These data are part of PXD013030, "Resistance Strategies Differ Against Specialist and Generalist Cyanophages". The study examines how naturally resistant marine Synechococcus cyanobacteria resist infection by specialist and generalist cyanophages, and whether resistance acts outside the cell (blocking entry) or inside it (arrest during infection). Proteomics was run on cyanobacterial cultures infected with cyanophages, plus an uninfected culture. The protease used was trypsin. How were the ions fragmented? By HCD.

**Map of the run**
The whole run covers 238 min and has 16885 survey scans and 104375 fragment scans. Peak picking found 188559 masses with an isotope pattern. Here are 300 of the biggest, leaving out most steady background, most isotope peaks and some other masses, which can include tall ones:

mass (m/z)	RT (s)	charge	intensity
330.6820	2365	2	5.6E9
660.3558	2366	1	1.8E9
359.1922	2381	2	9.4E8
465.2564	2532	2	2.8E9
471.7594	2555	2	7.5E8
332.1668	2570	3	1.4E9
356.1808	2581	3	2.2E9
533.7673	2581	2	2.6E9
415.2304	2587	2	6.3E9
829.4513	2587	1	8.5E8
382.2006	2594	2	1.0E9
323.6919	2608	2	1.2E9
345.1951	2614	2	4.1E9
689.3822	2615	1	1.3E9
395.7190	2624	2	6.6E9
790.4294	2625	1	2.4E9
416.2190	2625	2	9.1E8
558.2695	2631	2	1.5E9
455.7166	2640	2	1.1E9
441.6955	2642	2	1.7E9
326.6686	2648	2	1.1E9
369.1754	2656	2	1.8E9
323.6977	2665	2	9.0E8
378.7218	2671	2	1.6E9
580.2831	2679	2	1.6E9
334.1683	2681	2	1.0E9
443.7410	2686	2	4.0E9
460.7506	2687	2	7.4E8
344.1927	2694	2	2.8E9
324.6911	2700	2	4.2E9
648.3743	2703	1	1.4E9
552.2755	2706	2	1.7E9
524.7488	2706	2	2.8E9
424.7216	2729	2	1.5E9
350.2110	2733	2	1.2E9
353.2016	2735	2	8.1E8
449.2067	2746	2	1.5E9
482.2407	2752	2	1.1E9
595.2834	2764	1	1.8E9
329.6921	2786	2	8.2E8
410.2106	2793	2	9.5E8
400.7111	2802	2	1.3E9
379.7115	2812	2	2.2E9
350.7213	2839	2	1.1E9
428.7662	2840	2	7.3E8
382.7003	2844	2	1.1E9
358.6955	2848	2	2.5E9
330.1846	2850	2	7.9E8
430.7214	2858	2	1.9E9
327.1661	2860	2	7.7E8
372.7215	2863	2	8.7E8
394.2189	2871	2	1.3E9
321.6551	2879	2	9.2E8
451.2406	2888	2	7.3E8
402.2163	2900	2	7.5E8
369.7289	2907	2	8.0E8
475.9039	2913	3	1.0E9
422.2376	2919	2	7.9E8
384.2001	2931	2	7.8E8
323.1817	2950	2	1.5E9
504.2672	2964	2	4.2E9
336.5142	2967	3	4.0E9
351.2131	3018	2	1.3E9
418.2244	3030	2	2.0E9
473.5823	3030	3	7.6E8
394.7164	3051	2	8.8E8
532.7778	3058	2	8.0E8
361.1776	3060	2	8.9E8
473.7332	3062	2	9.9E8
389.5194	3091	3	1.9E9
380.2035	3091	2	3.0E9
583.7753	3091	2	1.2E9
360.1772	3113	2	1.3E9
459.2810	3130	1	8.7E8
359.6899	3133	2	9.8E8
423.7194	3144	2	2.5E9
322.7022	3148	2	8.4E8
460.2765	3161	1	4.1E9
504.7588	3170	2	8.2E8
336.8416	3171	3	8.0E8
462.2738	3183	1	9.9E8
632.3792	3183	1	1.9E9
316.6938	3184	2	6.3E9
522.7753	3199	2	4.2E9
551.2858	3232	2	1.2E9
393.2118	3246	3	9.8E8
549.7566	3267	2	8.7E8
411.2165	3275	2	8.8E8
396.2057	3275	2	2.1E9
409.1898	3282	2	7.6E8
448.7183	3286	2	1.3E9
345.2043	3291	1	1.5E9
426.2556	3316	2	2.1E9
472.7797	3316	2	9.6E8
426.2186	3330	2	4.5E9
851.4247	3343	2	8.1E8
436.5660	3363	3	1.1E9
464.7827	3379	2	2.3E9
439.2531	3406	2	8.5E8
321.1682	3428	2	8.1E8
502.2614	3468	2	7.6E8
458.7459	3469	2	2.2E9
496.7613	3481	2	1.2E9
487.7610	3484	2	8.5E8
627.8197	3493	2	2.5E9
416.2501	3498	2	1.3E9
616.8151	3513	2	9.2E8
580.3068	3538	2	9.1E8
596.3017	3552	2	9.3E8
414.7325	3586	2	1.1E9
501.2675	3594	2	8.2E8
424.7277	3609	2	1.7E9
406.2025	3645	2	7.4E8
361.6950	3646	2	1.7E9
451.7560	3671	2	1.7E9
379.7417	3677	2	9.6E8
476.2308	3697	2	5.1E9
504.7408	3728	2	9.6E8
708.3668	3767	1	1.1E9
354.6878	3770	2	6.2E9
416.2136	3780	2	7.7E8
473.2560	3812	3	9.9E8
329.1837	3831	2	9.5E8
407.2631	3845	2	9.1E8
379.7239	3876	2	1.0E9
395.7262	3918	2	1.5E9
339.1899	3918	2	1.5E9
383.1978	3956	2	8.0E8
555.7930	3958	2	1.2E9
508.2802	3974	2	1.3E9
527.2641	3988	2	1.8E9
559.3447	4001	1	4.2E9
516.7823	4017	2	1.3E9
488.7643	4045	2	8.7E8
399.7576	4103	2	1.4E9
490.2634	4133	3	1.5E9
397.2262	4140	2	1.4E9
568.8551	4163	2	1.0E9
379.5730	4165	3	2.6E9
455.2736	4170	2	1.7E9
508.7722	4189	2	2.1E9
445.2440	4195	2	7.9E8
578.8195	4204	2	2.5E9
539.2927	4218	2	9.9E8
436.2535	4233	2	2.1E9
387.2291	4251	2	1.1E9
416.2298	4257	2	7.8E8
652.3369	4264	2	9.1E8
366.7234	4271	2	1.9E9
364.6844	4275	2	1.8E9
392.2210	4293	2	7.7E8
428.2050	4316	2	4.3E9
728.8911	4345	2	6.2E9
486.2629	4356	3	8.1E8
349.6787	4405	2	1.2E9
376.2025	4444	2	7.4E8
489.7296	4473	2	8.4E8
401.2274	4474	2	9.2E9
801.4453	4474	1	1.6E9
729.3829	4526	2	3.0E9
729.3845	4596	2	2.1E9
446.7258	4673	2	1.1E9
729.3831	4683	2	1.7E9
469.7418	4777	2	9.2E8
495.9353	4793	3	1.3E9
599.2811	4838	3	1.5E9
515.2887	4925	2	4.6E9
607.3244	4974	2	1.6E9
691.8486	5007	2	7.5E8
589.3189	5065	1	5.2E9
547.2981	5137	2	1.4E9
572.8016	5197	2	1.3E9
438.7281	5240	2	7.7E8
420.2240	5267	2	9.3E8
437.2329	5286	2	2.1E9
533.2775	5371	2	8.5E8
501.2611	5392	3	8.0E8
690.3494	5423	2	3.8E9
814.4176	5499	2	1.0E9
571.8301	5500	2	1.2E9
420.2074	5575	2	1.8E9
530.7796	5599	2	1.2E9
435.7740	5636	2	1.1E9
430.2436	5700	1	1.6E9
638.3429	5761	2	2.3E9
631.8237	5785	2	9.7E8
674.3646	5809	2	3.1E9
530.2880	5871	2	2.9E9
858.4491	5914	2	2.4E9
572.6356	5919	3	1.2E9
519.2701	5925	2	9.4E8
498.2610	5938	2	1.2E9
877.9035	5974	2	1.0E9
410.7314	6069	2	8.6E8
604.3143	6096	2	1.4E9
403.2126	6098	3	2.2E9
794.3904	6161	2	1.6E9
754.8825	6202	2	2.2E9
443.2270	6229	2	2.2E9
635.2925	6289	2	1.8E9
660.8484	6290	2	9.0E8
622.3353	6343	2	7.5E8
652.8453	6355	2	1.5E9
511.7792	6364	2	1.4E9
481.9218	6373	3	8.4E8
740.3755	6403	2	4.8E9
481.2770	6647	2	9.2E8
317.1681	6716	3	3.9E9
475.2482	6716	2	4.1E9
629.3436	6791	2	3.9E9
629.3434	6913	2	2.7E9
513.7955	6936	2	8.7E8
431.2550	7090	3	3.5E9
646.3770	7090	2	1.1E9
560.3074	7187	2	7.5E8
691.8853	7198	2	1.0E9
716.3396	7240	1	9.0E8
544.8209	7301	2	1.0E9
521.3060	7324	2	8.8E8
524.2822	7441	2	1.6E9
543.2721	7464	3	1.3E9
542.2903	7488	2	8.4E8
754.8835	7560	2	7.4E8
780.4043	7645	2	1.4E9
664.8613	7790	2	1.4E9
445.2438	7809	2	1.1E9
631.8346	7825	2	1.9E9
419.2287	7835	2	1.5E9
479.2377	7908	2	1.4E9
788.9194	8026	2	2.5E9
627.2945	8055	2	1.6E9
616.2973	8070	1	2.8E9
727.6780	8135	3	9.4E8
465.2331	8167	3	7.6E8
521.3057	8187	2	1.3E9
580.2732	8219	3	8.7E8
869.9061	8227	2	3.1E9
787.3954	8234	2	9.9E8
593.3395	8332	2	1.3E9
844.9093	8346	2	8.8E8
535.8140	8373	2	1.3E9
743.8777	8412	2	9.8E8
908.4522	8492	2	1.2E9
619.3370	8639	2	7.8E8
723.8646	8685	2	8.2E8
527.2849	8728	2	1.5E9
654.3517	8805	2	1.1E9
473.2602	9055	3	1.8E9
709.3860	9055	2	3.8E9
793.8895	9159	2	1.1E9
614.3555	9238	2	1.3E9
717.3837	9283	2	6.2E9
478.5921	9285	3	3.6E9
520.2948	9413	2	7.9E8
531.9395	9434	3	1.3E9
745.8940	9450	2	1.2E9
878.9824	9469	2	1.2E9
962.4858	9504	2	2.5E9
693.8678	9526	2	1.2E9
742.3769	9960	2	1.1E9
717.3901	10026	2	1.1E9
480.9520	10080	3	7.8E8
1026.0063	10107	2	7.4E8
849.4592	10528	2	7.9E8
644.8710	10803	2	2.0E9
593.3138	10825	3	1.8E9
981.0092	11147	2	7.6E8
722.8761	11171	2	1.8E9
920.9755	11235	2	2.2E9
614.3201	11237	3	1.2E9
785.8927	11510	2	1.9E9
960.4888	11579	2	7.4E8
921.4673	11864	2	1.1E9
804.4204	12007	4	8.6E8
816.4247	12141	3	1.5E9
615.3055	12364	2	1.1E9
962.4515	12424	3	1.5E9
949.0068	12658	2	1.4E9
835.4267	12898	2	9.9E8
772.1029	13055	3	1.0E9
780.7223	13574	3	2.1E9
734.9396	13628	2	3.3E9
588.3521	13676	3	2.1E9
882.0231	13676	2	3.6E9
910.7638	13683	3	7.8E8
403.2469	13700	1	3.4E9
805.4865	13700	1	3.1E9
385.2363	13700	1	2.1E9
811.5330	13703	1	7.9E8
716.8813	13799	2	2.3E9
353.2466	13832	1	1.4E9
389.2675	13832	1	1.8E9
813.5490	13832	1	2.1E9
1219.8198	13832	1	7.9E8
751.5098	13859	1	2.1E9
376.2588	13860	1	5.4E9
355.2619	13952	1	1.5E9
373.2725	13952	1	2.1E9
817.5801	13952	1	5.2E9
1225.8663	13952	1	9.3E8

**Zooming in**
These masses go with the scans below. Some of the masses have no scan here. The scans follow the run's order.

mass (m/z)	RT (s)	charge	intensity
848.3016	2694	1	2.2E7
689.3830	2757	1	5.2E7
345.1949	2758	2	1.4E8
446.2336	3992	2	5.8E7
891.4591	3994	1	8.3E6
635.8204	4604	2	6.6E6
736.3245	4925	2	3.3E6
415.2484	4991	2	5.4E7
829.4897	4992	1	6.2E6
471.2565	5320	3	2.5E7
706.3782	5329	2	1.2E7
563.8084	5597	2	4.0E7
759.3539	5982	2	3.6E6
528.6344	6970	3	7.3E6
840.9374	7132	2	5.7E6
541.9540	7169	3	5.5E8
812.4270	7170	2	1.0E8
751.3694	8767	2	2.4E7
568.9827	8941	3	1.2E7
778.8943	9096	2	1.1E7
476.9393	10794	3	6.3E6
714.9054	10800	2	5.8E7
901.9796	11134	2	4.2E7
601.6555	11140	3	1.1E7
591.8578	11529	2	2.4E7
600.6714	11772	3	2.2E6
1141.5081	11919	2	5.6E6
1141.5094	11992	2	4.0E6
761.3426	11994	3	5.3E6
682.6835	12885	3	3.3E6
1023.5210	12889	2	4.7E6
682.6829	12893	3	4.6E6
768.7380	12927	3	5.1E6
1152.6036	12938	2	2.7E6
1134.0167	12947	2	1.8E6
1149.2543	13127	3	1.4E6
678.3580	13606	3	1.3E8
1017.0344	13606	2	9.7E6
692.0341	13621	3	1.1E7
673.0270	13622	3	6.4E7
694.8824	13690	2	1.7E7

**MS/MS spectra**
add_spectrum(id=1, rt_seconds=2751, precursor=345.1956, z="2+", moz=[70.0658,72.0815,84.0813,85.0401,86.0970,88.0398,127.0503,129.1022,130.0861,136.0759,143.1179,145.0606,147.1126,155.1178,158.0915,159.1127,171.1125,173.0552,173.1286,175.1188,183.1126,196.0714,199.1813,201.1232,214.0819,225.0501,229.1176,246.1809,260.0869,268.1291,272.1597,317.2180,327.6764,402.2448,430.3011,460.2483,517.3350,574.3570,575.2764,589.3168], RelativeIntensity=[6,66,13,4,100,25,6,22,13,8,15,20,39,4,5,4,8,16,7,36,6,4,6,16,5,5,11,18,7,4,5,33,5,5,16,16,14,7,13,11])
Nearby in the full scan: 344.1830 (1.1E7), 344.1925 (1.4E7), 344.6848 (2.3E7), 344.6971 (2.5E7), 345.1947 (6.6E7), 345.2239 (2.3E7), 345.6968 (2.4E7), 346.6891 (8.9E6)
Match: DGSIAVK
Probability: 99%
Fragment ions: 72.0815 (immonium V), 84.0813 (immonium K-17), 86.0970 (immonium L/I), 88.0398 (a1), 129.1022 (y1-18), 130.0861 (y1-17), 143.1179 (internal AV-28), 145.0606 (a2), 147.1126 (y1), 171.1125 (internal AV), 173.0552 (b2), 173.1286 (internal SI-28), 183.1126 (internal SI-18), 201.1232 (internal SI), 246.1809 (y2), 260.0869 (b3), 272.1597 (internal SIA), 317.2180 (y3), 430.3011 (y4), 517.3350 (y5), 574.3570 (y6)

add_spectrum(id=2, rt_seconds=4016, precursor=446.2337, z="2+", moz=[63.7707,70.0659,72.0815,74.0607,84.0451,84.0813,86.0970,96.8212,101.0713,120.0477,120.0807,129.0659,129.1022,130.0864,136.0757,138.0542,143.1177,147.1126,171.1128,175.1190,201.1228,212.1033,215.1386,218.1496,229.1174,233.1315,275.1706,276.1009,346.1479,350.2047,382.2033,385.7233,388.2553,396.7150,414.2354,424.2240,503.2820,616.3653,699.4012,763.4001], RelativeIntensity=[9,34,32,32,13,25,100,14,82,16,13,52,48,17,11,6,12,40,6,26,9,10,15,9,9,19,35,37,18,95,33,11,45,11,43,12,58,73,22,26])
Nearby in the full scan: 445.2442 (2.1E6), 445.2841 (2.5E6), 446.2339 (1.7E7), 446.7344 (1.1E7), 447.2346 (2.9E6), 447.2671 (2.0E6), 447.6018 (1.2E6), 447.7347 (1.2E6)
Match: GAM[Oxidation]IDIGAK
Probability: 99%
Fragment ions: 84.0813 (immonium K-17), 86.0970 (immonium L/I), 101.0713 (a2), 129.0659 (b2), 129.1022 (y1-18), 130.0864 (y1-17), 143.1177 (internal IG-28), 147.1126 (y1), 171.1128 (internal IG), 201.1228 (y2-17), 212.1033 (b3-64), 218.1496 (y2), 229.1174 (internal ID), 275.1706 (y3), 276.1009 (b3), 350.2047 (y7-64^2+), 382.2033 (y7^2+), 388.2553 (y4), 414.2354 (parent-64^2+), 503.2820 (y5), 616.3653 (y6), 699.4012 (y7-64), 763.4001 (y7)

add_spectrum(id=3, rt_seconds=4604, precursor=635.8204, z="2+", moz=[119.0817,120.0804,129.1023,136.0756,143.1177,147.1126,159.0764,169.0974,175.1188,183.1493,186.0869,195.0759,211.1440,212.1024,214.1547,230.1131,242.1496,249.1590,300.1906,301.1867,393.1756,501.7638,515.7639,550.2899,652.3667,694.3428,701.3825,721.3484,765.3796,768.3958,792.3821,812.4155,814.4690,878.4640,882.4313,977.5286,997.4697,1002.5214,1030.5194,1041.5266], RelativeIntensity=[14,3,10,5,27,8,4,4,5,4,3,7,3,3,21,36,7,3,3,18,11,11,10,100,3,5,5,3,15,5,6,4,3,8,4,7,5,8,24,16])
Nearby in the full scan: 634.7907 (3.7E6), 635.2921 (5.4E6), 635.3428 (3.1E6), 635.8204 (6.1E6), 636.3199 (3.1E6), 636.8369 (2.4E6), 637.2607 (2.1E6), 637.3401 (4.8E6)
Match: TQYIAAM[Oxidation]ETVK
Probability: 99%
Fragment ions: 129.1023 (y1-18), 136.0756 (immonium Y), 147.1126 (y1), 212.1024 (b2-18), 230.1131 (b2), 393.1756 (b3), 694.3428 (y6), 701.3825 (y7-64), 765.3796 (y7), 814.4690 (y8-64), 878.4640 (y8), 977.5286 (y9-64), 1041.5266 (y9)

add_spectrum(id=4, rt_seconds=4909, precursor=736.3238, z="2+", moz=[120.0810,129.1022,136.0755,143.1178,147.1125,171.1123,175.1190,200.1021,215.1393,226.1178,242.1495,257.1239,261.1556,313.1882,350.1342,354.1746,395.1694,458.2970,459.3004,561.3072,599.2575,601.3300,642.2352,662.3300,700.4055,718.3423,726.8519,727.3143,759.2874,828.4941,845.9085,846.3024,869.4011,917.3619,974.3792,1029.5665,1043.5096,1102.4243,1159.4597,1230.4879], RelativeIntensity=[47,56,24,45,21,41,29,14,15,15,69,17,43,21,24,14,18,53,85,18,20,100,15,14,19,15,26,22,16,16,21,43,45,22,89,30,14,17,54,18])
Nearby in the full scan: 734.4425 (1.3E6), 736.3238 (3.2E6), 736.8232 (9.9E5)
Match: GIAAGQGASC[Carbamidomethyl]GFGM[Dioxidation]R
Probability: 85%
Fragment ions: 120.0810 (immonium F), 143.1178 (a2), 171.1123 (b2), 175.1190 (y1), 200.1021 (internal AAG), 242.1495 (b3), 257.1239 (internal AGQ), 313.1882 (b4), 395.1694 (y3), 599.2575 (y5), 727.3143 (parent-18^2+), 759.2874 (y6), 917.3619 (y8), 974.3792 (y9), 1102.4243 (y10), 1159.4597 (y11), 1230.4879 (y12)

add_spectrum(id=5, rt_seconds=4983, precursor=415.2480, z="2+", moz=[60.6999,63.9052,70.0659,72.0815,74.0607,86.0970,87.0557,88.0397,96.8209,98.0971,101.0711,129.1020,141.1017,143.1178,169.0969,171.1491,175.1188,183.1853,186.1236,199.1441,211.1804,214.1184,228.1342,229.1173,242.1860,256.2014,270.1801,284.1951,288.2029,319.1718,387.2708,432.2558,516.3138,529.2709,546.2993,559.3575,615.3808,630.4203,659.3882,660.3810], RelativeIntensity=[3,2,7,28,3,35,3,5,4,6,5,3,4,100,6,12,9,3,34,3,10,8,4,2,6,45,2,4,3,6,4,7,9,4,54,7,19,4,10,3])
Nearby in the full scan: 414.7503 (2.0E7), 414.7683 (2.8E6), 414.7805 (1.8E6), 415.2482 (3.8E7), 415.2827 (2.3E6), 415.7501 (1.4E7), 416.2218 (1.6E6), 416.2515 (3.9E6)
Match: [Carbamidomethyl]-LINLSGR
Probability: 85%
Fragment ions: 86.0970 (immonium L/I), 87.0557 (immonium N), 143.1178 (a1), 175.1188 (y1), 228.1342 (internal IN), 256.2014 (a2), 284.1951 (b2), 319.1718 (y3), 432.2558 (y4), 529.2709 (y5-17), 546.2993 (y5), 659.3882 (y6)

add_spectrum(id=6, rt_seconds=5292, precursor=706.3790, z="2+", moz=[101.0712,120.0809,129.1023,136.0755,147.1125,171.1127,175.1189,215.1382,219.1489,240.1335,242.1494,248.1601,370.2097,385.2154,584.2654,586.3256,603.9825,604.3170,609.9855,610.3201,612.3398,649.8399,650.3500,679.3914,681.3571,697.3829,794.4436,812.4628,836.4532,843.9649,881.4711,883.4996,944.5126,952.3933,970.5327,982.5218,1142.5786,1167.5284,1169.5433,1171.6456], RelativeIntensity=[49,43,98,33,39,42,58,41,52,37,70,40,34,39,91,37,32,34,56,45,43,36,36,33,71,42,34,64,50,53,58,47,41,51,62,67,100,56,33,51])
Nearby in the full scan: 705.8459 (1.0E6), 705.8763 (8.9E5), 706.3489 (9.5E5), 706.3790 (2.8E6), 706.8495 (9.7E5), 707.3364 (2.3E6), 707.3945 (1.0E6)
Match: LGVGDSATVNLHTK
Probability: 99%
Fragment ions: 129.1023 (y1-18), 147.1125 (y1), 171.1127 (b2), 248.1601 (y2), 385.2154 (y3), 612.3398 (y5), 649.8399 (y13^2+), 794.4436 (y7-18), 812.4628 (y7), 883.4996 (y8), 970.5327 (y9), 1142.5786 (y11)

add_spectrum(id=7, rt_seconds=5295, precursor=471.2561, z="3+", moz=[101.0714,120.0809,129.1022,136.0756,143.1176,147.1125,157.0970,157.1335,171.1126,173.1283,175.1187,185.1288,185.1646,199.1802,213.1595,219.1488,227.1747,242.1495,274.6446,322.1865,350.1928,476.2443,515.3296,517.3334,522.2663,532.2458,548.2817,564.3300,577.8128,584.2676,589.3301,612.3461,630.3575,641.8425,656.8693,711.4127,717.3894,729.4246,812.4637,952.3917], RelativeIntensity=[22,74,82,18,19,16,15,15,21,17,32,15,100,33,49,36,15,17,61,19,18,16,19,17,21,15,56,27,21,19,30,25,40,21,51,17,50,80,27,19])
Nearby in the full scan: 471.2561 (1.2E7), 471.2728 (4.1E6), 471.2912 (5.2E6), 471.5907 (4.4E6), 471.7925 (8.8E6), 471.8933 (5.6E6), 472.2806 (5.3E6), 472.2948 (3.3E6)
Same neutral mass as scan 6, in a different charge state and at about the same time. Shared peaks include that scan's b2, y1, y5 and y7.
Match: LGVGDSATVNLHTK
Probability: 90%
Fragment ions: 129.1022 (y1-18), 143.1176 (a2), 147.1125 (y1), 171.1126 (b2), 612.3461 (y5), 711.4127 (y6), 812.4637 (y7)

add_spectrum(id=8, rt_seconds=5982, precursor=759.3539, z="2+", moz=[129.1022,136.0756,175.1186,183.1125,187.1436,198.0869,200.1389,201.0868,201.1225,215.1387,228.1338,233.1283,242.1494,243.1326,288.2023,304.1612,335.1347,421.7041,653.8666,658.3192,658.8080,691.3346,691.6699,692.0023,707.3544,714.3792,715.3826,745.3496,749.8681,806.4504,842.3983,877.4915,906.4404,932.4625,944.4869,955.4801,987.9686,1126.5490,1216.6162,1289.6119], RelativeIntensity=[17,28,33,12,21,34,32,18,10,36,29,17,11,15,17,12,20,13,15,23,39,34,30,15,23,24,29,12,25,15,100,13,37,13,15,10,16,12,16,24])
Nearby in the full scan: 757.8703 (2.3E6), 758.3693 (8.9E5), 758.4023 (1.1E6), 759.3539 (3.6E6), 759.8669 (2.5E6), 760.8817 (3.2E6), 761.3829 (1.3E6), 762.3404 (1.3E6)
Match: not identified

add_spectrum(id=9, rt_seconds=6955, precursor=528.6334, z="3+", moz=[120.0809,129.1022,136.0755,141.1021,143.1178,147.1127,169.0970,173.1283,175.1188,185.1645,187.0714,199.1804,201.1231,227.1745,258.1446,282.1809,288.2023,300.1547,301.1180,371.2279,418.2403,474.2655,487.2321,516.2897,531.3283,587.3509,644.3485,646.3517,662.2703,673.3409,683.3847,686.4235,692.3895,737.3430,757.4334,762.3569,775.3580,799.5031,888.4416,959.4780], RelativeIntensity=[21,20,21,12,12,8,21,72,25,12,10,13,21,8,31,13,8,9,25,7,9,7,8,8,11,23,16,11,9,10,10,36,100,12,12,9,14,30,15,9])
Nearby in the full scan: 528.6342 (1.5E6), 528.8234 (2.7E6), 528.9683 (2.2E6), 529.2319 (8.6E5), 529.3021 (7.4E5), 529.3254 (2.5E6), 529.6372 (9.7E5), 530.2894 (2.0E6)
Match: SLGTGRPAVVDLATAR
Probability: 90%
Fragment ions: 173.1283 (a2), 175.1188 (y1), 201.1231 (b2), 258.1446 (b3), 300.1547 (internal DLA), 418.2403 (y4), 531.3283 (y5), 646.3517 (y6), 683.3847 (y14-18^2+), 692.3895 (y14^2+)

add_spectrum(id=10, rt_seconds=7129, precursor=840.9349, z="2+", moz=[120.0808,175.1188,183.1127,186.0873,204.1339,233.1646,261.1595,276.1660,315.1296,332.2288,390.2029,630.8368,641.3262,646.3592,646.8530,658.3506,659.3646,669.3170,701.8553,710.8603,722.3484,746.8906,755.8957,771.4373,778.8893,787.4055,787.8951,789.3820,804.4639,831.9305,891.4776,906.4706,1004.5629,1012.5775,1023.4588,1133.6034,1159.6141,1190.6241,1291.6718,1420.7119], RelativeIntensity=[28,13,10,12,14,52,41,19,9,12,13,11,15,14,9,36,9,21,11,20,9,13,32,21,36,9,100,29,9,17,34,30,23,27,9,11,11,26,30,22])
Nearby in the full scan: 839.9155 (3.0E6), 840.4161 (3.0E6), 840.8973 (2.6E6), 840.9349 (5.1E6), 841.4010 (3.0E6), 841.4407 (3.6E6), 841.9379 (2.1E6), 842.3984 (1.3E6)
Match: FLETGELSTEELKK[Carbamidomethyl]
Probability: 60%
Lower-ranked matches: FLETGELSTEELK[Carbamidomethyl]K 15%
Fragment ions (top candidate): 120.0808 (immonium F), 204.1339 (y1), 233.1646 (a2), 261.1595 (b2), 332.2288 (y2), 390.2029 (b3), 701.8553 (y12-18^2+), 710.8603 (y12^2+), 831.9305 (parent-18^2+), 891.4776 (y7), 1004.5629 (y8), 1133.6034 (y9), 1190.6241 (y10), 1291.6718 (y11), 1420.7119 (y12)

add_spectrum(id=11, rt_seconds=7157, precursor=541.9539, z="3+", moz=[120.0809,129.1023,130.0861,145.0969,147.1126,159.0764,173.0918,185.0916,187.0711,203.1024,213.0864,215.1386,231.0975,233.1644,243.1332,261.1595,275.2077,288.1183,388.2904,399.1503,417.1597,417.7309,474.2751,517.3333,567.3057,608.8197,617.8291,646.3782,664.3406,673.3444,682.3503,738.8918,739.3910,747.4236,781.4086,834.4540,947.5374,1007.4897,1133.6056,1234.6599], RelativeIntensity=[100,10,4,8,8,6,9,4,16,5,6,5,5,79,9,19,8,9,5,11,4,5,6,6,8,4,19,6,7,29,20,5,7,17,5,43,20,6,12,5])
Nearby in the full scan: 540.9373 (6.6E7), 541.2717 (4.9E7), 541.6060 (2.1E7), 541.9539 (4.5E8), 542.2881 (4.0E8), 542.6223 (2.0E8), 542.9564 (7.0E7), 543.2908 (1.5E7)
Match: FLETGELSTEELKK
Probability: 99%
Fragment ions: 120.0809 (immonium F), 129.1023 (y1-18), 130.0861 (y1-17), 147.1126 (y1), 159.0764 (internal TG), 187.0711 (internal GE), 203.1024 (internal ET-28), 213.0864 (internal ET-18), 215.1386 (internal LE-28), 231.0975 (internal ET), 233.1644 (a2), 243.1332 (internal LE), 261.1595 (b2), 275.2077 (y2), 288.1183 (internal ETG), 388.2904 (y3), 417.1597 (internal ETGE), 417.7309 (y7^2+), 474.2751 (y8^2+), 517.3333 (y4), 567.3057 (y10^2+), 608.8197 (y11-18^2+), 617.8291 (y11^2+), 646.3782 (y5), 673.3444 (y12-18^2+), 682.3503 (y12^2+), 738.8918 (y13^2+), 739.3910 (y13^2+ isotope), 747.4236 (y6), 834.4540 (y7), 947.5374 (y8), 1133.6056 (y10), 1234.6599 (y11)

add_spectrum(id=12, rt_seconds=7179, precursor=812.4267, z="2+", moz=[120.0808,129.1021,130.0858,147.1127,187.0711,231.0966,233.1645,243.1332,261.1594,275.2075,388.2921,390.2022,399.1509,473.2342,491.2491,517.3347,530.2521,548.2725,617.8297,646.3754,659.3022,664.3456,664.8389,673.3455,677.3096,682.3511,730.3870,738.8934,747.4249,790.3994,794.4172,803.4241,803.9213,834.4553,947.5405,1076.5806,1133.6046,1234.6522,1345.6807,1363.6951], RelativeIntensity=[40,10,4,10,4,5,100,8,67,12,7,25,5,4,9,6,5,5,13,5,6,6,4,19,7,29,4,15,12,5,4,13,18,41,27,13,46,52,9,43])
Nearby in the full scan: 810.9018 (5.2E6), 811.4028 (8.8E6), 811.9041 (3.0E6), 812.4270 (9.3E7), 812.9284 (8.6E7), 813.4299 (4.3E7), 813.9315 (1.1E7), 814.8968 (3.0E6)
Same neutral mass as scan 11, in a different charge state and at about the same time. Shared peaks include scan 11's y6, y7, y8, y10, y11, y11^2+, y12^2+ and y13^2+.
Match: FLETGELSTEELKK
Probability: 99%
Fragment ions: 120.0808 (immonium F), 129.1021 (y1-18), 130.0858 (y1-17), 147.1127 (y1), 187.0711 (internal GE), 231.0966 (internal ET), 233.1645 (a2), 243.1332 (internal LE), 261.1594 (b2), 275.2075 (y2), 388.2921 (y3), 390.2022 (b3), 473.2342 (b4-18), 491.2491 (b4), 517.3347 (y4), 548.2725 (b5), 617.8297 (y11^2+), 646.3754 (y5), 659.3022 (b6-18), 673.3455 (y12-18^2+), 677.3096 (b6), 682.3511 (y12^2+), 738.8934 (y13^2+), 747.4249 (y6), 790.3994 (b7), 803.4241 (parent-18^2+), 803.9213 (parent-17^2+), 834.4553 (y7), 947.5405 (y8), 1076.5806 (y9), 1133.6046 (y10), 1234.6522 (y11), 1345.6807 (y12-18), 1363.6951 (y12)

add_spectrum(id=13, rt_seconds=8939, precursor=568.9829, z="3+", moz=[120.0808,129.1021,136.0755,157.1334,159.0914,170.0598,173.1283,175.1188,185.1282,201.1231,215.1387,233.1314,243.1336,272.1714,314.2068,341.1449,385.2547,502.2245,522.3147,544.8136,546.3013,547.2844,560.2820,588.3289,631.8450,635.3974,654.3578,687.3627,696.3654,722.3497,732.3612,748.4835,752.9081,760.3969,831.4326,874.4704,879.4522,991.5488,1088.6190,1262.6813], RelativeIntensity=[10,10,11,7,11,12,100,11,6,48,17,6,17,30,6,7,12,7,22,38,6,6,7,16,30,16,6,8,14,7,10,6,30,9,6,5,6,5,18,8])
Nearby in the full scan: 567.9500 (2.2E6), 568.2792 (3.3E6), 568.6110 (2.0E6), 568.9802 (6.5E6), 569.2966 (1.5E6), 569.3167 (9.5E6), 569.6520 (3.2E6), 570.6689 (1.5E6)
Match: TVLESSPDQIIHIPR
Probability: 99%
Fragment ions: 173.1283 (a2), 175.1188 (y1), 201.1231 (b2), 215.1387 (internal LE-28), 243.1336 (internal LE), 272.1714 (y2), 314.2068 (b3), 341.1449 (internal PDQ), 385.2547 (y3), 522.3147 (y4), 544.8136 (y9^2+), 588.3289 (y10^2+), 631.8450 (y11^2+), 635.3974 (y5), 687.3627 (y12-18^2+), 696.3654 (y12^2+), 748.4835 (y6), 752.9081 (y13^2+), 1088.6190 (y9), 1262.6813 (y11)

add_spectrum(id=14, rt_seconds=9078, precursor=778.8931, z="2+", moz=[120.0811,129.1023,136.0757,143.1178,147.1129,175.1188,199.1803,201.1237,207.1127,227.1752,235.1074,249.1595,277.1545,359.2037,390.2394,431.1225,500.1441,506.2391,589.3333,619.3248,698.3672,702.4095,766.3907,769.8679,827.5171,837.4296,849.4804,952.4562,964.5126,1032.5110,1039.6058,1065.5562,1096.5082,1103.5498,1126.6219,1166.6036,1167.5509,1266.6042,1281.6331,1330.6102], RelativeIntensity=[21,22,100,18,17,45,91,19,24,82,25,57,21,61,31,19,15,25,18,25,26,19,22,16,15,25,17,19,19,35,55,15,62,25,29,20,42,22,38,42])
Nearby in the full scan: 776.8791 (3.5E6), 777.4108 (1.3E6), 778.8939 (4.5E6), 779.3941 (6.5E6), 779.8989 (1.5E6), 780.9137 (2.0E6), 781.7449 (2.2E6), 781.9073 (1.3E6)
Match: LIYAGSDAFLM[Oxidation]PSR
Probability: 99%
Fragment ions: 120.0811 (immonium F), 136.0757 (immonium Y), 175.1188 (y1), 199.1803 (a2), 207.1127 (internal YA-28), 227.1752 (b2), 235.1074 (internal YA), 359.2037 (y3), 390.2394 (b3), 506.2391 (y4), 619.3248 (y5), 766.3907 (y6), 837.4296 (y7), 952.4562 (y8), 1032.5110 (y10-64), 1096.5082 (y10), 1103.5498 (y11-64), 1167.5509 (y11), 1266.6042 (y12-64), 1330.6102 (y12)
Probably co-isolated: IYDTTDFINQSIK (2+, m/z 779.40): 147.1129 (y1), 277.1545 (b2), 589.3333 (y5), 702.4095 (y6), 849.4804 (y7), 964.5126 (y8), 1065.5562 (y9), 1166.6036 (y10), 1281.6331 (y11)

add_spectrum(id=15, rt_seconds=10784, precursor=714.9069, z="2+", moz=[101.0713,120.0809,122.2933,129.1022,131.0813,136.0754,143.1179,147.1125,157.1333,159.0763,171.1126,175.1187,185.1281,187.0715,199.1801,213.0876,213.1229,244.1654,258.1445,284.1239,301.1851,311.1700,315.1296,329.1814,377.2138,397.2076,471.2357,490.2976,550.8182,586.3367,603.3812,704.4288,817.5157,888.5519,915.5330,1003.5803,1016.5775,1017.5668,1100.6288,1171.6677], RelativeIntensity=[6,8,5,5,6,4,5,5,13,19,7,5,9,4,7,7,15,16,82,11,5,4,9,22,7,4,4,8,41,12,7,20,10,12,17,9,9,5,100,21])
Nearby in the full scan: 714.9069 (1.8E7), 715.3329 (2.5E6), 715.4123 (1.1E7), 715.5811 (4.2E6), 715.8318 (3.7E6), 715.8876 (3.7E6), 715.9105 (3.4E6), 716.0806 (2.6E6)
Match: SAVAPDALTLLTTR
Probability: 99%
Fragment ions: 131.0813 (a2), 143.1179 (internal AV-28), 157.1333 (internal AL-28), 159.0763 (b2), 171.1126 (internal AV), 175.1187 (y1), 185.1281 (internal AL), 187.0715 (internal DA), 213.0876 (internal PD), 258.1445 (b3), 284.1239 (internal APD), 301.1851 (a4), 311.1700 (b4-18), 329.1814 (b4), 377.2138 (y3), 397.2076 (internal PDAL), 490.2976 (y4), 550.8182 (y10^2+), 586.3367 (y11^2+), 603.3812 (y5), 704.4288 (y6), 817.5157 (y7), 888.5519 (y8), 1003.5803 (y9), 1100.6288 (y10), 1171.6677 (y11)

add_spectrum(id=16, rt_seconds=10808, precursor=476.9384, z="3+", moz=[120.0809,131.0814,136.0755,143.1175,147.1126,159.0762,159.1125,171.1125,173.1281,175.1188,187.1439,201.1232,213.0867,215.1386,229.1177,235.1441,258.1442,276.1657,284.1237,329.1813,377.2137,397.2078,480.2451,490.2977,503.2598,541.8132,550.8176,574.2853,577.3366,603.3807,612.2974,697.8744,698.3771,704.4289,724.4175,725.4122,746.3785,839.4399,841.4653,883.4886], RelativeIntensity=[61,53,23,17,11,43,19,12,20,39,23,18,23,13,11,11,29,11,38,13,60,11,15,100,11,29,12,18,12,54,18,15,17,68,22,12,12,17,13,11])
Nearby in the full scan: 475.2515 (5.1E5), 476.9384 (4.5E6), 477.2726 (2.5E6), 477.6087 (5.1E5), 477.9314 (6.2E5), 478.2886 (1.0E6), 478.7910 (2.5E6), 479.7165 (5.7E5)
The same neutral mass as scan 15, at another charge and at about the same time. Recurring here: scan 15's b3, b4, y1, y3, y4, y5, y6 and y10^2+.
Match: SAVAPDALTLLTTR
Probability: 99%
Fragment ions: 131.0814 (a2), 143.1175 (internal AV-28), 159.0762 (b2), 171.1125 (internal AV), 175.1188 (y1), 187.1439 (internal LT-28), 213.0867 (internal PD), 215.1386 (internal LT), 258.1442 (b3), 276.1657 (y2), 284.1237 (internal APD), 329.1813 (b4), 377.2137 (y3), 397.2078 (internal PDAL), 490.2977 (y4), 541.8132 (y10-18^2+), 550.8176 (y10^2+), 577.3366 (y11-18^2+), 603.3807 (y5), 612.2974 (b7), 704.4289 (y6)

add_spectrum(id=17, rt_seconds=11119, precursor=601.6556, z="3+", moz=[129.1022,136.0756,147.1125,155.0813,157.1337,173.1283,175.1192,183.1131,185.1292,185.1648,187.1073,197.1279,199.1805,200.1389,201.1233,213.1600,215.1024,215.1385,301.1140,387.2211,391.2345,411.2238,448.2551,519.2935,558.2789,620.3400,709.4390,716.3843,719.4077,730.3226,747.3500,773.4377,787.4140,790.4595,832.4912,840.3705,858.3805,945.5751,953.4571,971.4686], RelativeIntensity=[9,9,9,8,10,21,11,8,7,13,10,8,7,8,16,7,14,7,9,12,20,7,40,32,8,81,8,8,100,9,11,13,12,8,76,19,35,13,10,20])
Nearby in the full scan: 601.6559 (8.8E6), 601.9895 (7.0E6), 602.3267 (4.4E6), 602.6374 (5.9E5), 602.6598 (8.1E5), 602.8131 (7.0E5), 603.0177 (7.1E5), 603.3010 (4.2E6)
Match: VDLTEGDQILVTAGPFK
Probability: 99%
Fragment ions: 129.1022 (y1-18), 147.1125 (y1), 155.0813 (internal GP), 173.1283 (internal VT-28), 183.1131 (internal VT-18), 185.1648 (internal LV-28), 187.1073 (a2), 197.1279 (internal LT-18), 201.1233 (internal VT), 213.1600 (internal LV), 215.1024 (b2), 215.1385 (internal LT), 301.1140 (internal GDQ), 391.2345 (y3), 411.2238 (b4-18), 448.2551 (y4), 519.2935 (y5), 558.2789 (b5), 620.3400 (y6), 719.4077 (y7), 730.3226 (b7), 832.4912 (y8), 840.3705 (b8-18), 858.3805 (b8), 945.5751 (y9), 953.4571 (b9-18), 971.4686 (b9)

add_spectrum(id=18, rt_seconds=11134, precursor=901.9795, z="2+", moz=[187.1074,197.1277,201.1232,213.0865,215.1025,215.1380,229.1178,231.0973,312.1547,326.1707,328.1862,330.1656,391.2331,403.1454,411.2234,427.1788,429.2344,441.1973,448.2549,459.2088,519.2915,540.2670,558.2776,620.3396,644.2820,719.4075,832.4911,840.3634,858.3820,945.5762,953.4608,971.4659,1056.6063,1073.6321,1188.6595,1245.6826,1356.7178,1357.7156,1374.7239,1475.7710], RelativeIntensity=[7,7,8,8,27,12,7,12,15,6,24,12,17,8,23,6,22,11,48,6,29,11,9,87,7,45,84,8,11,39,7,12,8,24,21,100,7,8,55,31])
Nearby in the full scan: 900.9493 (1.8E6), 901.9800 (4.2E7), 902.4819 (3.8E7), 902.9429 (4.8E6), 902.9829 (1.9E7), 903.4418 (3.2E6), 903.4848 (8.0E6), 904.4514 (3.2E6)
Same neutral mass as scan 17, at another charge and at about the same time. The peaks in common include scan 17's b9, y3, y4, y5, y6, y7, y8 and y9.
Match: VDLTEGDQILVTAGPFK
Probability: 99%
Fragment ions: 187.1074 (a2), 197.1277 (internal LT-18), 201.1232 (internal VT), 213.0865 (internal TE-18), 215.1025 (b2), 215.1380 (internal LT), 229.1178 (internal DL), 231.0973 (internal TE), 312.1547 (internal DLT-18), 328.1862 (b3), 330.1656 (internal DLT), 391.2331 (y3), 403.1454 (internal TEGD), 411.2234 (b4-18), 429.2344 (b4), 448.2549 (y4), 459.2088 (internal DLTE), 519.2915 (y5), 540.2670 (b5-18), 558.2776 (b5), 620.3396 (y6), 719.4075 (y7), 832.4911 (y8), 858.3820 (b8), 945.5762 (y9), 953.4608 (b9-18), 971.4659 (b9), 1056.6063 (y10-17), 1073.6321 (y10), 1188.6595 (y11), 1245.6826 (y12), 1356.7178 (y13-18), 1357.7156 (y13-18 isotope), 1374.7239 (y13), 1475.7710 (y14)

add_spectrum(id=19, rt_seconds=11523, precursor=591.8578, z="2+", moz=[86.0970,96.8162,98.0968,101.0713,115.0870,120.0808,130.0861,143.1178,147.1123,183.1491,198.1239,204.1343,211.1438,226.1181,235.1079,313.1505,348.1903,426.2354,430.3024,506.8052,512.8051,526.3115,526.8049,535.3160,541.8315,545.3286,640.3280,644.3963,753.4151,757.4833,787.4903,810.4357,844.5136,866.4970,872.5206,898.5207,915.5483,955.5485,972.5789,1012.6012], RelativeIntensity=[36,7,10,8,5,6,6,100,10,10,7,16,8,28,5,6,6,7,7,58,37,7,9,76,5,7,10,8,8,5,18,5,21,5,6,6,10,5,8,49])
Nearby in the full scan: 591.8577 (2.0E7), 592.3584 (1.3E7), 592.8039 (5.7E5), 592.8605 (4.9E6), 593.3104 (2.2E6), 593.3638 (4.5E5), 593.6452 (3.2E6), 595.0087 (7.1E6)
Match: LPDLINSAVLK
Probability: 45%
Fragment ions: 86.0970 (immonium L/I), 130.0861 (y1-17), 147.1123 (y1), 183.1491 (a2), 211.1438 (b2), 430.3024 (y4), 526.3115 (y10-18^2+), 526.8049 (y10-17^2+), 535.3160 (y10^2+), 640.3280 (internal PDLINS), 753.4151 (b7), 955.5485 (y9-17), 972.5789 (y9)

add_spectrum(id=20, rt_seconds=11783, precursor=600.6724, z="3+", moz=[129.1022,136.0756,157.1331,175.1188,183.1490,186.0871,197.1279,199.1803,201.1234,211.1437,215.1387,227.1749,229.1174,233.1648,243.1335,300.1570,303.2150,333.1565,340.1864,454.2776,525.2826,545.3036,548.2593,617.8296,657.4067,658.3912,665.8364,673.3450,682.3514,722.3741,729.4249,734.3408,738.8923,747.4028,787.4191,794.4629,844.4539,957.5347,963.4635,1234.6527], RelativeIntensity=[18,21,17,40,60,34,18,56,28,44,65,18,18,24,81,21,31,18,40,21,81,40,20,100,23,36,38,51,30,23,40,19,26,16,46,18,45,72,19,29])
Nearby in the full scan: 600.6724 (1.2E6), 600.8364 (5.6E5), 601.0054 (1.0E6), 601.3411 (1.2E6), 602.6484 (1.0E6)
Match: LLPLEPDDLHQLLQR
Probability: 99%
Fragment ions: 175.1188 (y1), 199.1803 (a2), 227.1749 (b2), 340.1864 (internal PLE), 454.2776 (y7^2+), 525.2826 (y13^3+), 617.8296 (y10^2+), 657.4067 (y5), 673.3450 (y11-18^2+), 682.3514 (y11^2+), 738.8923 (y12^2+), 787.4191 (y13^2+), 794.4629 (y6), 1234.6527 (y10)

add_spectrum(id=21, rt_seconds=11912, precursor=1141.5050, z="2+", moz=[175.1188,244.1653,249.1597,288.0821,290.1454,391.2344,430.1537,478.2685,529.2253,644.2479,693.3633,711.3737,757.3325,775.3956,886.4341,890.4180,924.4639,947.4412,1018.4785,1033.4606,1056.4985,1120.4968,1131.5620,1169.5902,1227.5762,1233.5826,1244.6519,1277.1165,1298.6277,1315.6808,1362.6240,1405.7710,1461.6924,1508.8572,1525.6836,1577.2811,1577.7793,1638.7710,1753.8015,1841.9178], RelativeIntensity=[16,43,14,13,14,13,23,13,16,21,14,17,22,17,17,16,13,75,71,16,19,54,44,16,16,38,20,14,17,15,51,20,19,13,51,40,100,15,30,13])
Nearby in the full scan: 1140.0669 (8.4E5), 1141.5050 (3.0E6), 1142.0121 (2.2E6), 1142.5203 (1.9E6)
Match: AADGDVDLYELSM[Oxidation]SSSFSFPK
Probability: 90%
Fragment ions: 244.1653 (y2), 288.0821 (internal DGD), 391.2344 (y3), 430.1537 (b5), 478.2685 (y4), 529.2253 (b6), 644.2479 (b7), 757.3325 (b8), 886.4341 (y8), 1033.4606 (y9), 1056.4985 (y10-64), 1120.4968 (y10), 1169.5902 (y11-64), 1233.5826 (y11), 1298.6277 (y12-64), 1362.6240 (y12), 1461.6924 (y13-64), 1525.6836 (y13), 1638.7710 (y14), 1753.8015 (y15)

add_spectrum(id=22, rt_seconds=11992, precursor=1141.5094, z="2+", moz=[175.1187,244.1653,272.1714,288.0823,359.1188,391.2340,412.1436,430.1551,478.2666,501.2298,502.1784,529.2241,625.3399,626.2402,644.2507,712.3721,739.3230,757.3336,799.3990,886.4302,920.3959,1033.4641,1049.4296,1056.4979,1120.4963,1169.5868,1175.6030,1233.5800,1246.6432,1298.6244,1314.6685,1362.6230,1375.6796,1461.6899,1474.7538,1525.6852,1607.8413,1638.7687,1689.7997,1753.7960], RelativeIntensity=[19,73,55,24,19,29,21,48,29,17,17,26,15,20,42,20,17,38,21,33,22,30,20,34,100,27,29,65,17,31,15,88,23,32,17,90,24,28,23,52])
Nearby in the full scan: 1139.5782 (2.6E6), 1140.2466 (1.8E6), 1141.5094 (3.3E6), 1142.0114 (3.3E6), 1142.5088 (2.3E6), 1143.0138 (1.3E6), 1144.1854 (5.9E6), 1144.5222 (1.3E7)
Same precursor as scan 21. Shared peaks include that scan's y8, y9, y10, y11, y12, y13, y14 and y15.
Match: AADGDVDLYELSM[Oxidation]SSSFSFPK
Probability: 99%
Fragment ions: 244.1653 (y2), 288.0823 (internal DGD), 359.1188 (internal ADGD), 391.2340 (y3), 412.1436 (b5-18), 430.1551 (b5), 478.2666 (y4), 501.2298 (a6), 529.2241 (b6), 626.2402 (b7-18), 644.2507 (b7), 712.3721 (y6), 739.3230 (b8-18), 757.3336 (b8), 799.3990 (y7), 886.4302 (y8), 920.3959 (b9), 1033.4641 (y9), 1056.4979 (y10-64), 1120.4963 (y10), 1169.5868 (y11-64), 1233.5800 (y11), 1298.6244 (y12-64), 1362.6230 (y12), 1461.6899 (y13-64), 1525.6852 (y13), 1638.7687 (y14), 1689.7997 (y15-64), 1753.7960 (y15)

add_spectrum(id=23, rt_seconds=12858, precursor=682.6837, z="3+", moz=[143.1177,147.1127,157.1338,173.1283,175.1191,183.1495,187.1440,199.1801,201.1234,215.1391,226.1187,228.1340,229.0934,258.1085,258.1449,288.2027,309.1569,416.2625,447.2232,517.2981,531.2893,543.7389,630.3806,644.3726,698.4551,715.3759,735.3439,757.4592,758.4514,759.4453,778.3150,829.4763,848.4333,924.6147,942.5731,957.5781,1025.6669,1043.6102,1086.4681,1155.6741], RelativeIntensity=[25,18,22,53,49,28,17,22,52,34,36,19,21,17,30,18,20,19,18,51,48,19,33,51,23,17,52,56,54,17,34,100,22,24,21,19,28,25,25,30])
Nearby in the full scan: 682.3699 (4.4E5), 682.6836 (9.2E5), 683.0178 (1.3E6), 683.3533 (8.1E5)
Match: FGLEDDTPQTLAQIGEALK
Probability: 99%
Fragment ions: 147.1127 (y1), 258.1085 (internal GEA), 447.2232 (b4), 517.2981 (y5), 630.3806 (y6), 829.4763 (y8), 1043.6102 (y10), 1086.4681 (b10-18)

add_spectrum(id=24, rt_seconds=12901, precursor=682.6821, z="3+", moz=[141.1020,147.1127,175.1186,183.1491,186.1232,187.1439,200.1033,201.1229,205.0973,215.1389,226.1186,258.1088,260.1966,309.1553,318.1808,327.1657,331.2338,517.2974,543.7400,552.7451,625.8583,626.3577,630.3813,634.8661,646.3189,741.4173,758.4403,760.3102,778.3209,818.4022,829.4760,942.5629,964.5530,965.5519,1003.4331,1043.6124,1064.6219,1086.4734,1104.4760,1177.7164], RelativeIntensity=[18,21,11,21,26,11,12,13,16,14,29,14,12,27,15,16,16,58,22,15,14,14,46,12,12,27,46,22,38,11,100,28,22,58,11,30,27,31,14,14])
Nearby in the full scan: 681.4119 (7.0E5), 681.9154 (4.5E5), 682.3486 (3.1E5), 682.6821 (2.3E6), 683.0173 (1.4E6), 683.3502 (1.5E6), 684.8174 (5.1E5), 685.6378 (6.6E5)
The same precursor as scan 23. Shared peaks include scan 23's y1, y5, y6, y8 and y10.
Match: FGLEDDTPQTLAQIGEALK
Probability: 99%
Fragment ions: 147.1127 (y1), 187.1439 (internal TL-28), 200.1033 (internal AQ), 205.0973 (b2), 215.1389 (internal TL), 226.1186 (internal PQ), 258.1088 (internal GEA), 260.1966 (y2), 309.1553 (internal TPQ-18), 318.1808 (b3), 327.1657 (internal TPQ), 331.2338 (y3), 517.2974 (y5), 625.8583 (y12-18^2+), 626.3577 (y12-18^2+ isotope), 630.3813 (y6), 634.8661 (y12^2+), 741.4173 (y7-17), 758.4403 (y7), 760.3102 (b7-18), 778.3209 (b7), 829.4760 (y8), 942.5629 (y9), 1003.4331 (b9), 1043.6124 (y10), 1086.4734 (b10-18), 1104.4760 (b10)

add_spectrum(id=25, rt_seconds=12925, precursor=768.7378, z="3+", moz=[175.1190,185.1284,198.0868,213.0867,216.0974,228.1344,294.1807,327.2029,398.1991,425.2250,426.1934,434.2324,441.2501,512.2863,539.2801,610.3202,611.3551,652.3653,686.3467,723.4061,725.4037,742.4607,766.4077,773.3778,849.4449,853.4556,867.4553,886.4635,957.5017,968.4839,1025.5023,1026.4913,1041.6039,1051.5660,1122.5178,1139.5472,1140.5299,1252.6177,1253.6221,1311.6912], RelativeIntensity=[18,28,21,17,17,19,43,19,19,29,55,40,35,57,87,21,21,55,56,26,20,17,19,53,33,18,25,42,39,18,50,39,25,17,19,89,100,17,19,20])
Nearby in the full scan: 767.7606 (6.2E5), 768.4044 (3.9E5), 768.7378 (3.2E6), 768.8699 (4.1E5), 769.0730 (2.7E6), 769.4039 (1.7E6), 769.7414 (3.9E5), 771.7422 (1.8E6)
Match: TSSLASSFVLPSGIALSPEGLDR
Probability: 90%
Fragment ions: 175.1190 (y1), 686.3467 (y6), 773.3778 (y7), 886.4635 (y8), 957.5017 (y9), 1311.6912 (y13)
Probably co-isolated: ALPDGGVIINTLNGDQNVAFFK (3+, m/z 768.41): 185.1284 (b2), 294.1807 (y2), 441.2501 (y3), 512.2863 (y4), 610.3202 (b7), 611.3551 (y5), 723.4061 (b8), 853.4556 (y7), 968.4839 (y8), 1025.5023 (y9), 1139.5472 (y10)

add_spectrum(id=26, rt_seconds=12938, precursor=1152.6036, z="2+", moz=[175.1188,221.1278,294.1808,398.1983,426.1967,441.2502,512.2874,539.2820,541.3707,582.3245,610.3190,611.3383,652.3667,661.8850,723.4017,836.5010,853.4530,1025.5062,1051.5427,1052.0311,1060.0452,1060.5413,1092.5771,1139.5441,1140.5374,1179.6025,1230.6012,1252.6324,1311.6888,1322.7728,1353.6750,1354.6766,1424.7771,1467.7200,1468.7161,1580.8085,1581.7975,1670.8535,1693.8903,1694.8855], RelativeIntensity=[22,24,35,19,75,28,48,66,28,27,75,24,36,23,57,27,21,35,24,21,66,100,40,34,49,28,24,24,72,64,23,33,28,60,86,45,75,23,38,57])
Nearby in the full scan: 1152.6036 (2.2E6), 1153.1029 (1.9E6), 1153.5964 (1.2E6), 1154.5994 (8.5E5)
Match: ALPDGGVIINTLNGDQNVAFFK via the M+1 peak
Probability: 90%
Fragment ions: 294.1808 (y2), 426.1967 (internal PDGGV), 441.2502 (y3), 512.2874 (y4), 539.2820 (internal PDGGVI), 582.3245 (a7), 610.3190 (b7), 723.4017 (b8), 853.4530 (y7), 1025.5062 (y9), 1060.0452 (y20^2+), 1060.5413 (y20^2+ isotope), 1139.5441 (y10), 1140.5374 (y10 isotope), 1252.6324 (y11), 1353.6750 (y12), 1354.6766 (y12 isotope), 1467.7200 (y13), 1468.7161 (y13 isotope), 1580.8085 (y14), 1693.8903 (y15), 1694.8855 (y15 isotope)

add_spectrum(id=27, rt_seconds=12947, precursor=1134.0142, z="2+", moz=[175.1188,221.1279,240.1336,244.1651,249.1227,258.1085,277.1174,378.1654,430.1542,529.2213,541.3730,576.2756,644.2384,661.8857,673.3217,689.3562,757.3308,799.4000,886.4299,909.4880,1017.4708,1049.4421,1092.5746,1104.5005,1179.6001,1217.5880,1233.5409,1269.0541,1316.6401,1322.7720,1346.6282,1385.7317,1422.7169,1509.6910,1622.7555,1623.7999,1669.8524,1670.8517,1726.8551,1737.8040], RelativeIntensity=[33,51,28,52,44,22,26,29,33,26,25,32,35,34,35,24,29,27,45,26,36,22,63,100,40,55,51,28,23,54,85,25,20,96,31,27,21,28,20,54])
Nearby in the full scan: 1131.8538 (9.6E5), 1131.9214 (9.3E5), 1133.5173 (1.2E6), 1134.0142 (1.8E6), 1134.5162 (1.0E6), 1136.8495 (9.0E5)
Match: AADGDVDLYELSMSSSFSFPK via the M+1 peak
Probability: 99%
Fragment ions: 244.1651 (y2), 258.1085 (b3), 430.1542 (b5), 529.2213 (b6), 757.3308 (b8), 799.4000 (y7), 886.4299 (y8), 1017.4708 (y9), 1049.4421 (b10), 1104.5005 (y10), 1217.5880 (y11), 1346.6282 (y12), 1509.6910 (y13), 1737.8040 (y15)

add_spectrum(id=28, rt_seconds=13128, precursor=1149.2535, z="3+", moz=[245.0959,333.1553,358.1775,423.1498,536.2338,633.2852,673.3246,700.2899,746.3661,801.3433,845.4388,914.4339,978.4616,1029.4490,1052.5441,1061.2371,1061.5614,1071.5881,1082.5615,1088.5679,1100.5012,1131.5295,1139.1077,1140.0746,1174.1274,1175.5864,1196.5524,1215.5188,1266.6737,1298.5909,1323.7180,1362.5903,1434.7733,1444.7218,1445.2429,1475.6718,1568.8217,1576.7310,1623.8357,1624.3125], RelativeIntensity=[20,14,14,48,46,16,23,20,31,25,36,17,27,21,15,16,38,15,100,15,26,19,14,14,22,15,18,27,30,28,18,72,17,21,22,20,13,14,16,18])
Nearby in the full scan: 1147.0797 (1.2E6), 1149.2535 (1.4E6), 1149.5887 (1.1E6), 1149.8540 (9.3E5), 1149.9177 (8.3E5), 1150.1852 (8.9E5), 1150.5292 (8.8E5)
Match: unidentified

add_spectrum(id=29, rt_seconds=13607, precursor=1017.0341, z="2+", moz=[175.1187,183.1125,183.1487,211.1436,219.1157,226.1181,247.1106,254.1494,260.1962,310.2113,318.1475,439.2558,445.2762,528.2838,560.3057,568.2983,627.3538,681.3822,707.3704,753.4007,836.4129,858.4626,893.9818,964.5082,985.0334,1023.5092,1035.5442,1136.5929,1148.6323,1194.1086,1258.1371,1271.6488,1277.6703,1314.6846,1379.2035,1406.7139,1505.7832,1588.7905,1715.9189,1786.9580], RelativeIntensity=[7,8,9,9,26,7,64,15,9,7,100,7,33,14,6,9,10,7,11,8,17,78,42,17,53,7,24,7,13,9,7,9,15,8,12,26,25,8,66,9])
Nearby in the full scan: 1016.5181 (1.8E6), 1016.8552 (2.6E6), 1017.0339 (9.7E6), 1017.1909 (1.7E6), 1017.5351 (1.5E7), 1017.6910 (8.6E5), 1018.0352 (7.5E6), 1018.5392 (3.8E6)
Match: M[Oxidation]VAPIVEEIAKEFDGQIK
Probability: 99%
Fragment ions: 183.1125 (b2-64), 183.1487 (internal PI-28), 211.1436 (internal PI), 219.1157 (a2), 247.1106 (b2), 254.1494 (b3-64), 260.1962 (y2), 310.2113 (internal PIV), 318.1475 (b3), 439.2558 (internal PIVE), 445.2762 (y4), 528.2838 (b5), 560.3057 (y5), 568.2983 (internal PIVEE), 627.3538 (b6), 681.3822 (internal PIVEEI), 707.3704 (y6), 753.4007 (y13^2+), 836.4129 (y7), 858.4626 (y15^2+), 893.9818 (y16^2+), 964.5082 (y8), 985.0334 (parent-64^2+), 1035.5442 (y9), 1148.6323 (y10), 1277.6703 (y11), 1406.7139 (y12), 1505.7832 (y13), 1588.7905 (b14), 1715.9189 (y15), 1786.9580 (y16)

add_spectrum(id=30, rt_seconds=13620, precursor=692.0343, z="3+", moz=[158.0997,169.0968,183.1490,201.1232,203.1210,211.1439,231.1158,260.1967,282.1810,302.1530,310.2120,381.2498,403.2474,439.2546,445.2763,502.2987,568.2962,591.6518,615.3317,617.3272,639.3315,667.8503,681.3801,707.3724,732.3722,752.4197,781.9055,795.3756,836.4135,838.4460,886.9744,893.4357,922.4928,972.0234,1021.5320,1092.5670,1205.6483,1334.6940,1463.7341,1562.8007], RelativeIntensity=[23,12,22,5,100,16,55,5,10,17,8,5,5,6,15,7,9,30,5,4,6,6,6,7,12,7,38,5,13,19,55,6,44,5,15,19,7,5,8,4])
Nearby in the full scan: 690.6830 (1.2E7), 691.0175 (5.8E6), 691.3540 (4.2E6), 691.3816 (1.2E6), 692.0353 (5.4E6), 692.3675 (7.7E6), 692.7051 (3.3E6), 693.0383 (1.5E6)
Compared with scan 29, the neutral mass is about 41.03 Da heavier. Recurring here: that scan's y2, y4, y6 and y7.
Match: MVAPIVEEIAK[Carbamidomethyl]EFDGQIK
Probability: 55%
Lower-ranked matches: MVAPIVEEIAKE[Carbamidomethyl]FDGQIK 10%; MVAPIVEEIAKEFD[Carbamidomethyl]GQIK 5%
Fragment ions (top candidate): 169.0968 (internal AP), 183.1490 (internal PI-28), 203.1210 (a2), 211.1439 (internal PI), 231.1158 (b2), 260.1967 (y2), 282.1810 (internal API), 302.1530 (b3), 310.2120 (internal PIV), 381.2498 (internal VAPI), 439.2546 (internal PIVE), 445.2763 (y4), 568.2962 (internal PIVEE), 591.6518 (y15^3+), 615.3317 (y16^3+), 667.8503 (y11^2+), 681.3801 (internal PIVEEI), 707.3724 (y6), 732.3722 (y12^2+), 781.9055 (y13^2+), 836.4135 (y7), 838.4460 (y14^2+), 886.9744 (y15^2+), 922.4928 (y16^2+), 972.0234 (y17^2+), 1021.5320 (y8), 1092.5670 (y9), 1205.6483 (y10), 1334.6940 (y11), 1463.7341 (y12), 1562.8007 (y13)

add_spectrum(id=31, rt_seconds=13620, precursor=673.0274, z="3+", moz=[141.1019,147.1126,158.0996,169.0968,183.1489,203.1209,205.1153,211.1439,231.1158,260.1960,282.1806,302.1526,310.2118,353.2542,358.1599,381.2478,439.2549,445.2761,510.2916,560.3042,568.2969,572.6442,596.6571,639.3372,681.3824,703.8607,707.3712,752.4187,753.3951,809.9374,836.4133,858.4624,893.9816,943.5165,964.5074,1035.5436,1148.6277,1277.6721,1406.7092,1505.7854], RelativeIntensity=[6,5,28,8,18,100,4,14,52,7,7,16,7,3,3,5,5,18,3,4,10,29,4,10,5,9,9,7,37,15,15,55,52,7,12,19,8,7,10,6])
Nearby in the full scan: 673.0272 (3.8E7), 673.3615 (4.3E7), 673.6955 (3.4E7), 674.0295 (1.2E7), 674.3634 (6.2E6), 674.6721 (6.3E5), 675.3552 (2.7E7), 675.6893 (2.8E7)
Relative to scan 29, the neutral mass is about 15.99 Da lighter. The peaks in common include scan 29's y9, y10, y11, y12, y13, y13^2+, y15^2+ and y16^2+. Shifted by that mass: that scan's b2 to 231.1158, b3 to 302.1526.
Match: MVAPIVEEIAKEFDGQIK
Probability: 99%
Fragment ions: 141.1019 (internal AP-28), 147.1126 (y1), 169.0968 (internal AP), 183.1489 (internal PI-28), 203.1209 (a2), 211.1439 (internal PI), 231.1158 (b2), 260.1960 (y2), 282.1806 (internal API), 302.1526 (b3), 310.2118 (internal PIV), 358.1599 (internal VEE), 381.2478 (internal VAPI), 439.2549 (internal PIVE), 445.2761 (y4), 560.3042 (y5), 568.2969 (internal PIVEE), 572.6442 (y15^3+), 639.3372 (y11^2+), 681.3824 (internal PIVEEI), 703.8607 (y12^2+), 707.3712 (y6), 753.3951 (y13^2+), 809.9374 (y14^2+), 836.4133 (y7), 858.4624 (y15^2+), 893.9816 (y16^2+), 943.5165 (y17^2+), 964.5074 (y8), 1035.5436 (y9), 1148.6277 (y10), 1277.6721 (y11), 1406.7092 (y12), 1505.7854 (y13)

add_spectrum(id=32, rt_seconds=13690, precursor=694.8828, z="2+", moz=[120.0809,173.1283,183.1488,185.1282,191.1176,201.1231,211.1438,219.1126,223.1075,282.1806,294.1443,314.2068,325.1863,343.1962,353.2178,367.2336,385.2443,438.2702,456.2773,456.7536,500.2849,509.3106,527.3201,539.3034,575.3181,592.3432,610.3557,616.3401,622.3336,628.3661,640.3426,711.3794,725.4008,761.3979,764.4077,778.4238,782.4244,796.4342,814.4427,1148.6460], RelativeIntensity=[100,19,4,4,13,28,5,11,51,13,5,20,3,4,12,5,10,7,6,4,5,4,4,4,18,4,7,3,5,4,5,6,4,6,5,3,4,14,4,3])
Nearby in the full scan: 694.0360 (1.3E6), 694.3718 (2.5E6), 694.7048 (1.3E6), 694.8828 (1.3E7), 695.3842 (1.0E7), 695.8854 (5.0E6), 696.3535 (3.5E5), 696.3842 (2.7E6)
Match: SLLAAATWPLAAFG
Probability: 99%
Fragment ions: 120.0809 (immonium F), 173.1283 (a2), 183.1488 (internal PL-28), 185.1282 (internal LA), 191.1176 (internal AF-28), 201.1231 (b2), 211.1438 (internal PL), 219.1126 (internal AF), 223.1075 (y2), 282.1806 (internal PLA), 294.1443 (y3), 314.2068 (b3), 353.2178 (internal PLAA), 367.2336 (b4-18), 385.2443 (b4), 438.2702 (b5-18), 456.2773 (b5), 500.2849 (internal PLAAF), 509.3106 (b6-18), 527.3201 (b6), 575.3181 (y6), 610.3557 (b7-18), 628.3661 (b7), 761.3979 (y7), 796.4342 (b8-18), 814.4427 (b8), 1148.6460 (b12-18)

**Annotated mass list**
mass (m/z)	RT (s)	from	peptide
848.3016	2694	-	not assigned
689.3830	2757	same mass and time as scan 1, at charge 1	DGSIAVK
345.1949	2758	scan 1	DGSIAVK
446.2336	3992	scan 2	GAM[Oxidation]IDIGAK
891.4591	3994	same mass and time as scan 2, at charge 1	GAM[Oxidation]IDIGAK
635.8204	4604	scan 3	TQYIAAM[Oxidation]ETVK
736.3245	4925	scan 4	GIAAGQGASC[Carbamidomethyl]GFGM[Dioxidation]R
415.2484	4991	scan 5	[Carbamidomethyl]-LINLSGR
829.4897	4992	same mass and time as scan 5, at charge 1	[Carbamidomethyl]-LINLSGR
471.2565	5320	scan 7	LGVGDSATVNLHTK
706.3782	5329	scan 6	LGVGDSATVNLHTK
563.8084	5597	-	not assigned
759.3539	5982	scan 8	not assigned
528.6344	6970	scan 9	SLGTGRPAVVDLATAR
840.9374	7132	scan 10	FLETGELSTEELKK[Carbamidomethyl] (uncertain)
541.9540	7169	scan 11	FLETGELSTEELKK
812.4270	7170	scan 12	FLETGELSTEELKK
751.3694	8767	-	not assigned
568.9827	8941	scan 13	TVLESSPDQIIHIPR
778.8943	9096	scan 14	LIYAGSDAFLM[Oxidation]PSR
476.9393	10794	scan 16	SAVAPDALTLLTTR
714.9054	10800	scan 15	SAVAPDALTLLTTR
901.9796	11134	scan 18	VDLTEGDQILVTAGPFK
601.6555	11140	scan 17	VDLTEGDQILVTAGPFK
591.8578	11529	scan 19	LPDLINSAVLK (only a guess)
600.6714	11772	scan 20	LLPLEPDDLHQLLQR
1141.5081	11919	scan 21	AADGDVDLYELSM[Oxidation]SSSFSFPK
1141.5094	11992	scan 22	AADGDVDLYELSM[Oxidation]SSSFSFPK
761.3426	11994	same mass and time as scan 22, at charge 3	AADGDVDLYELSM[Oxidation]SSSFSFPK
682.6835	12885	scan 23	FGLEDDTPQTLAQIGEALK
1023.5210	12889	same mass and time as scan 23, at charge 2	FGLEDDTPQTLAQIGEALK
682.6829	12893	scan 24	FGLEDDTPQTLAQIGEALK
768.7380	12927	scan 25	TSSLASSFVLPSGIALSPEGLDR
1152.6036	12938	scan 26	ALPDGGVIINTLNGDQNVAFFK via the M+1 peak
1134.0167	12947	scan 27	AADGDVDLYELSMSSSFSFPK via the M+1 peak
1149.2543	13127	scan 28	not assigned
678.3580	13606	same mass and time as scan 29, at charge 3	M[Oxidation]VAPIVEEIAKEFDGQIK
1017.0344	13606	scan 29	M[Oxidation]VAPIVEEIAKEFDGQIK
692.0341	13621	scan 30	MVAPIVEEIAK[Carbamidomethyl]EFDGQIK (uncertain)
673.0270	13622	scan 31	MVAPIVEEIAKEFDGQIK
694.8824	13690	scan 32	SLLAAATWPLAAFG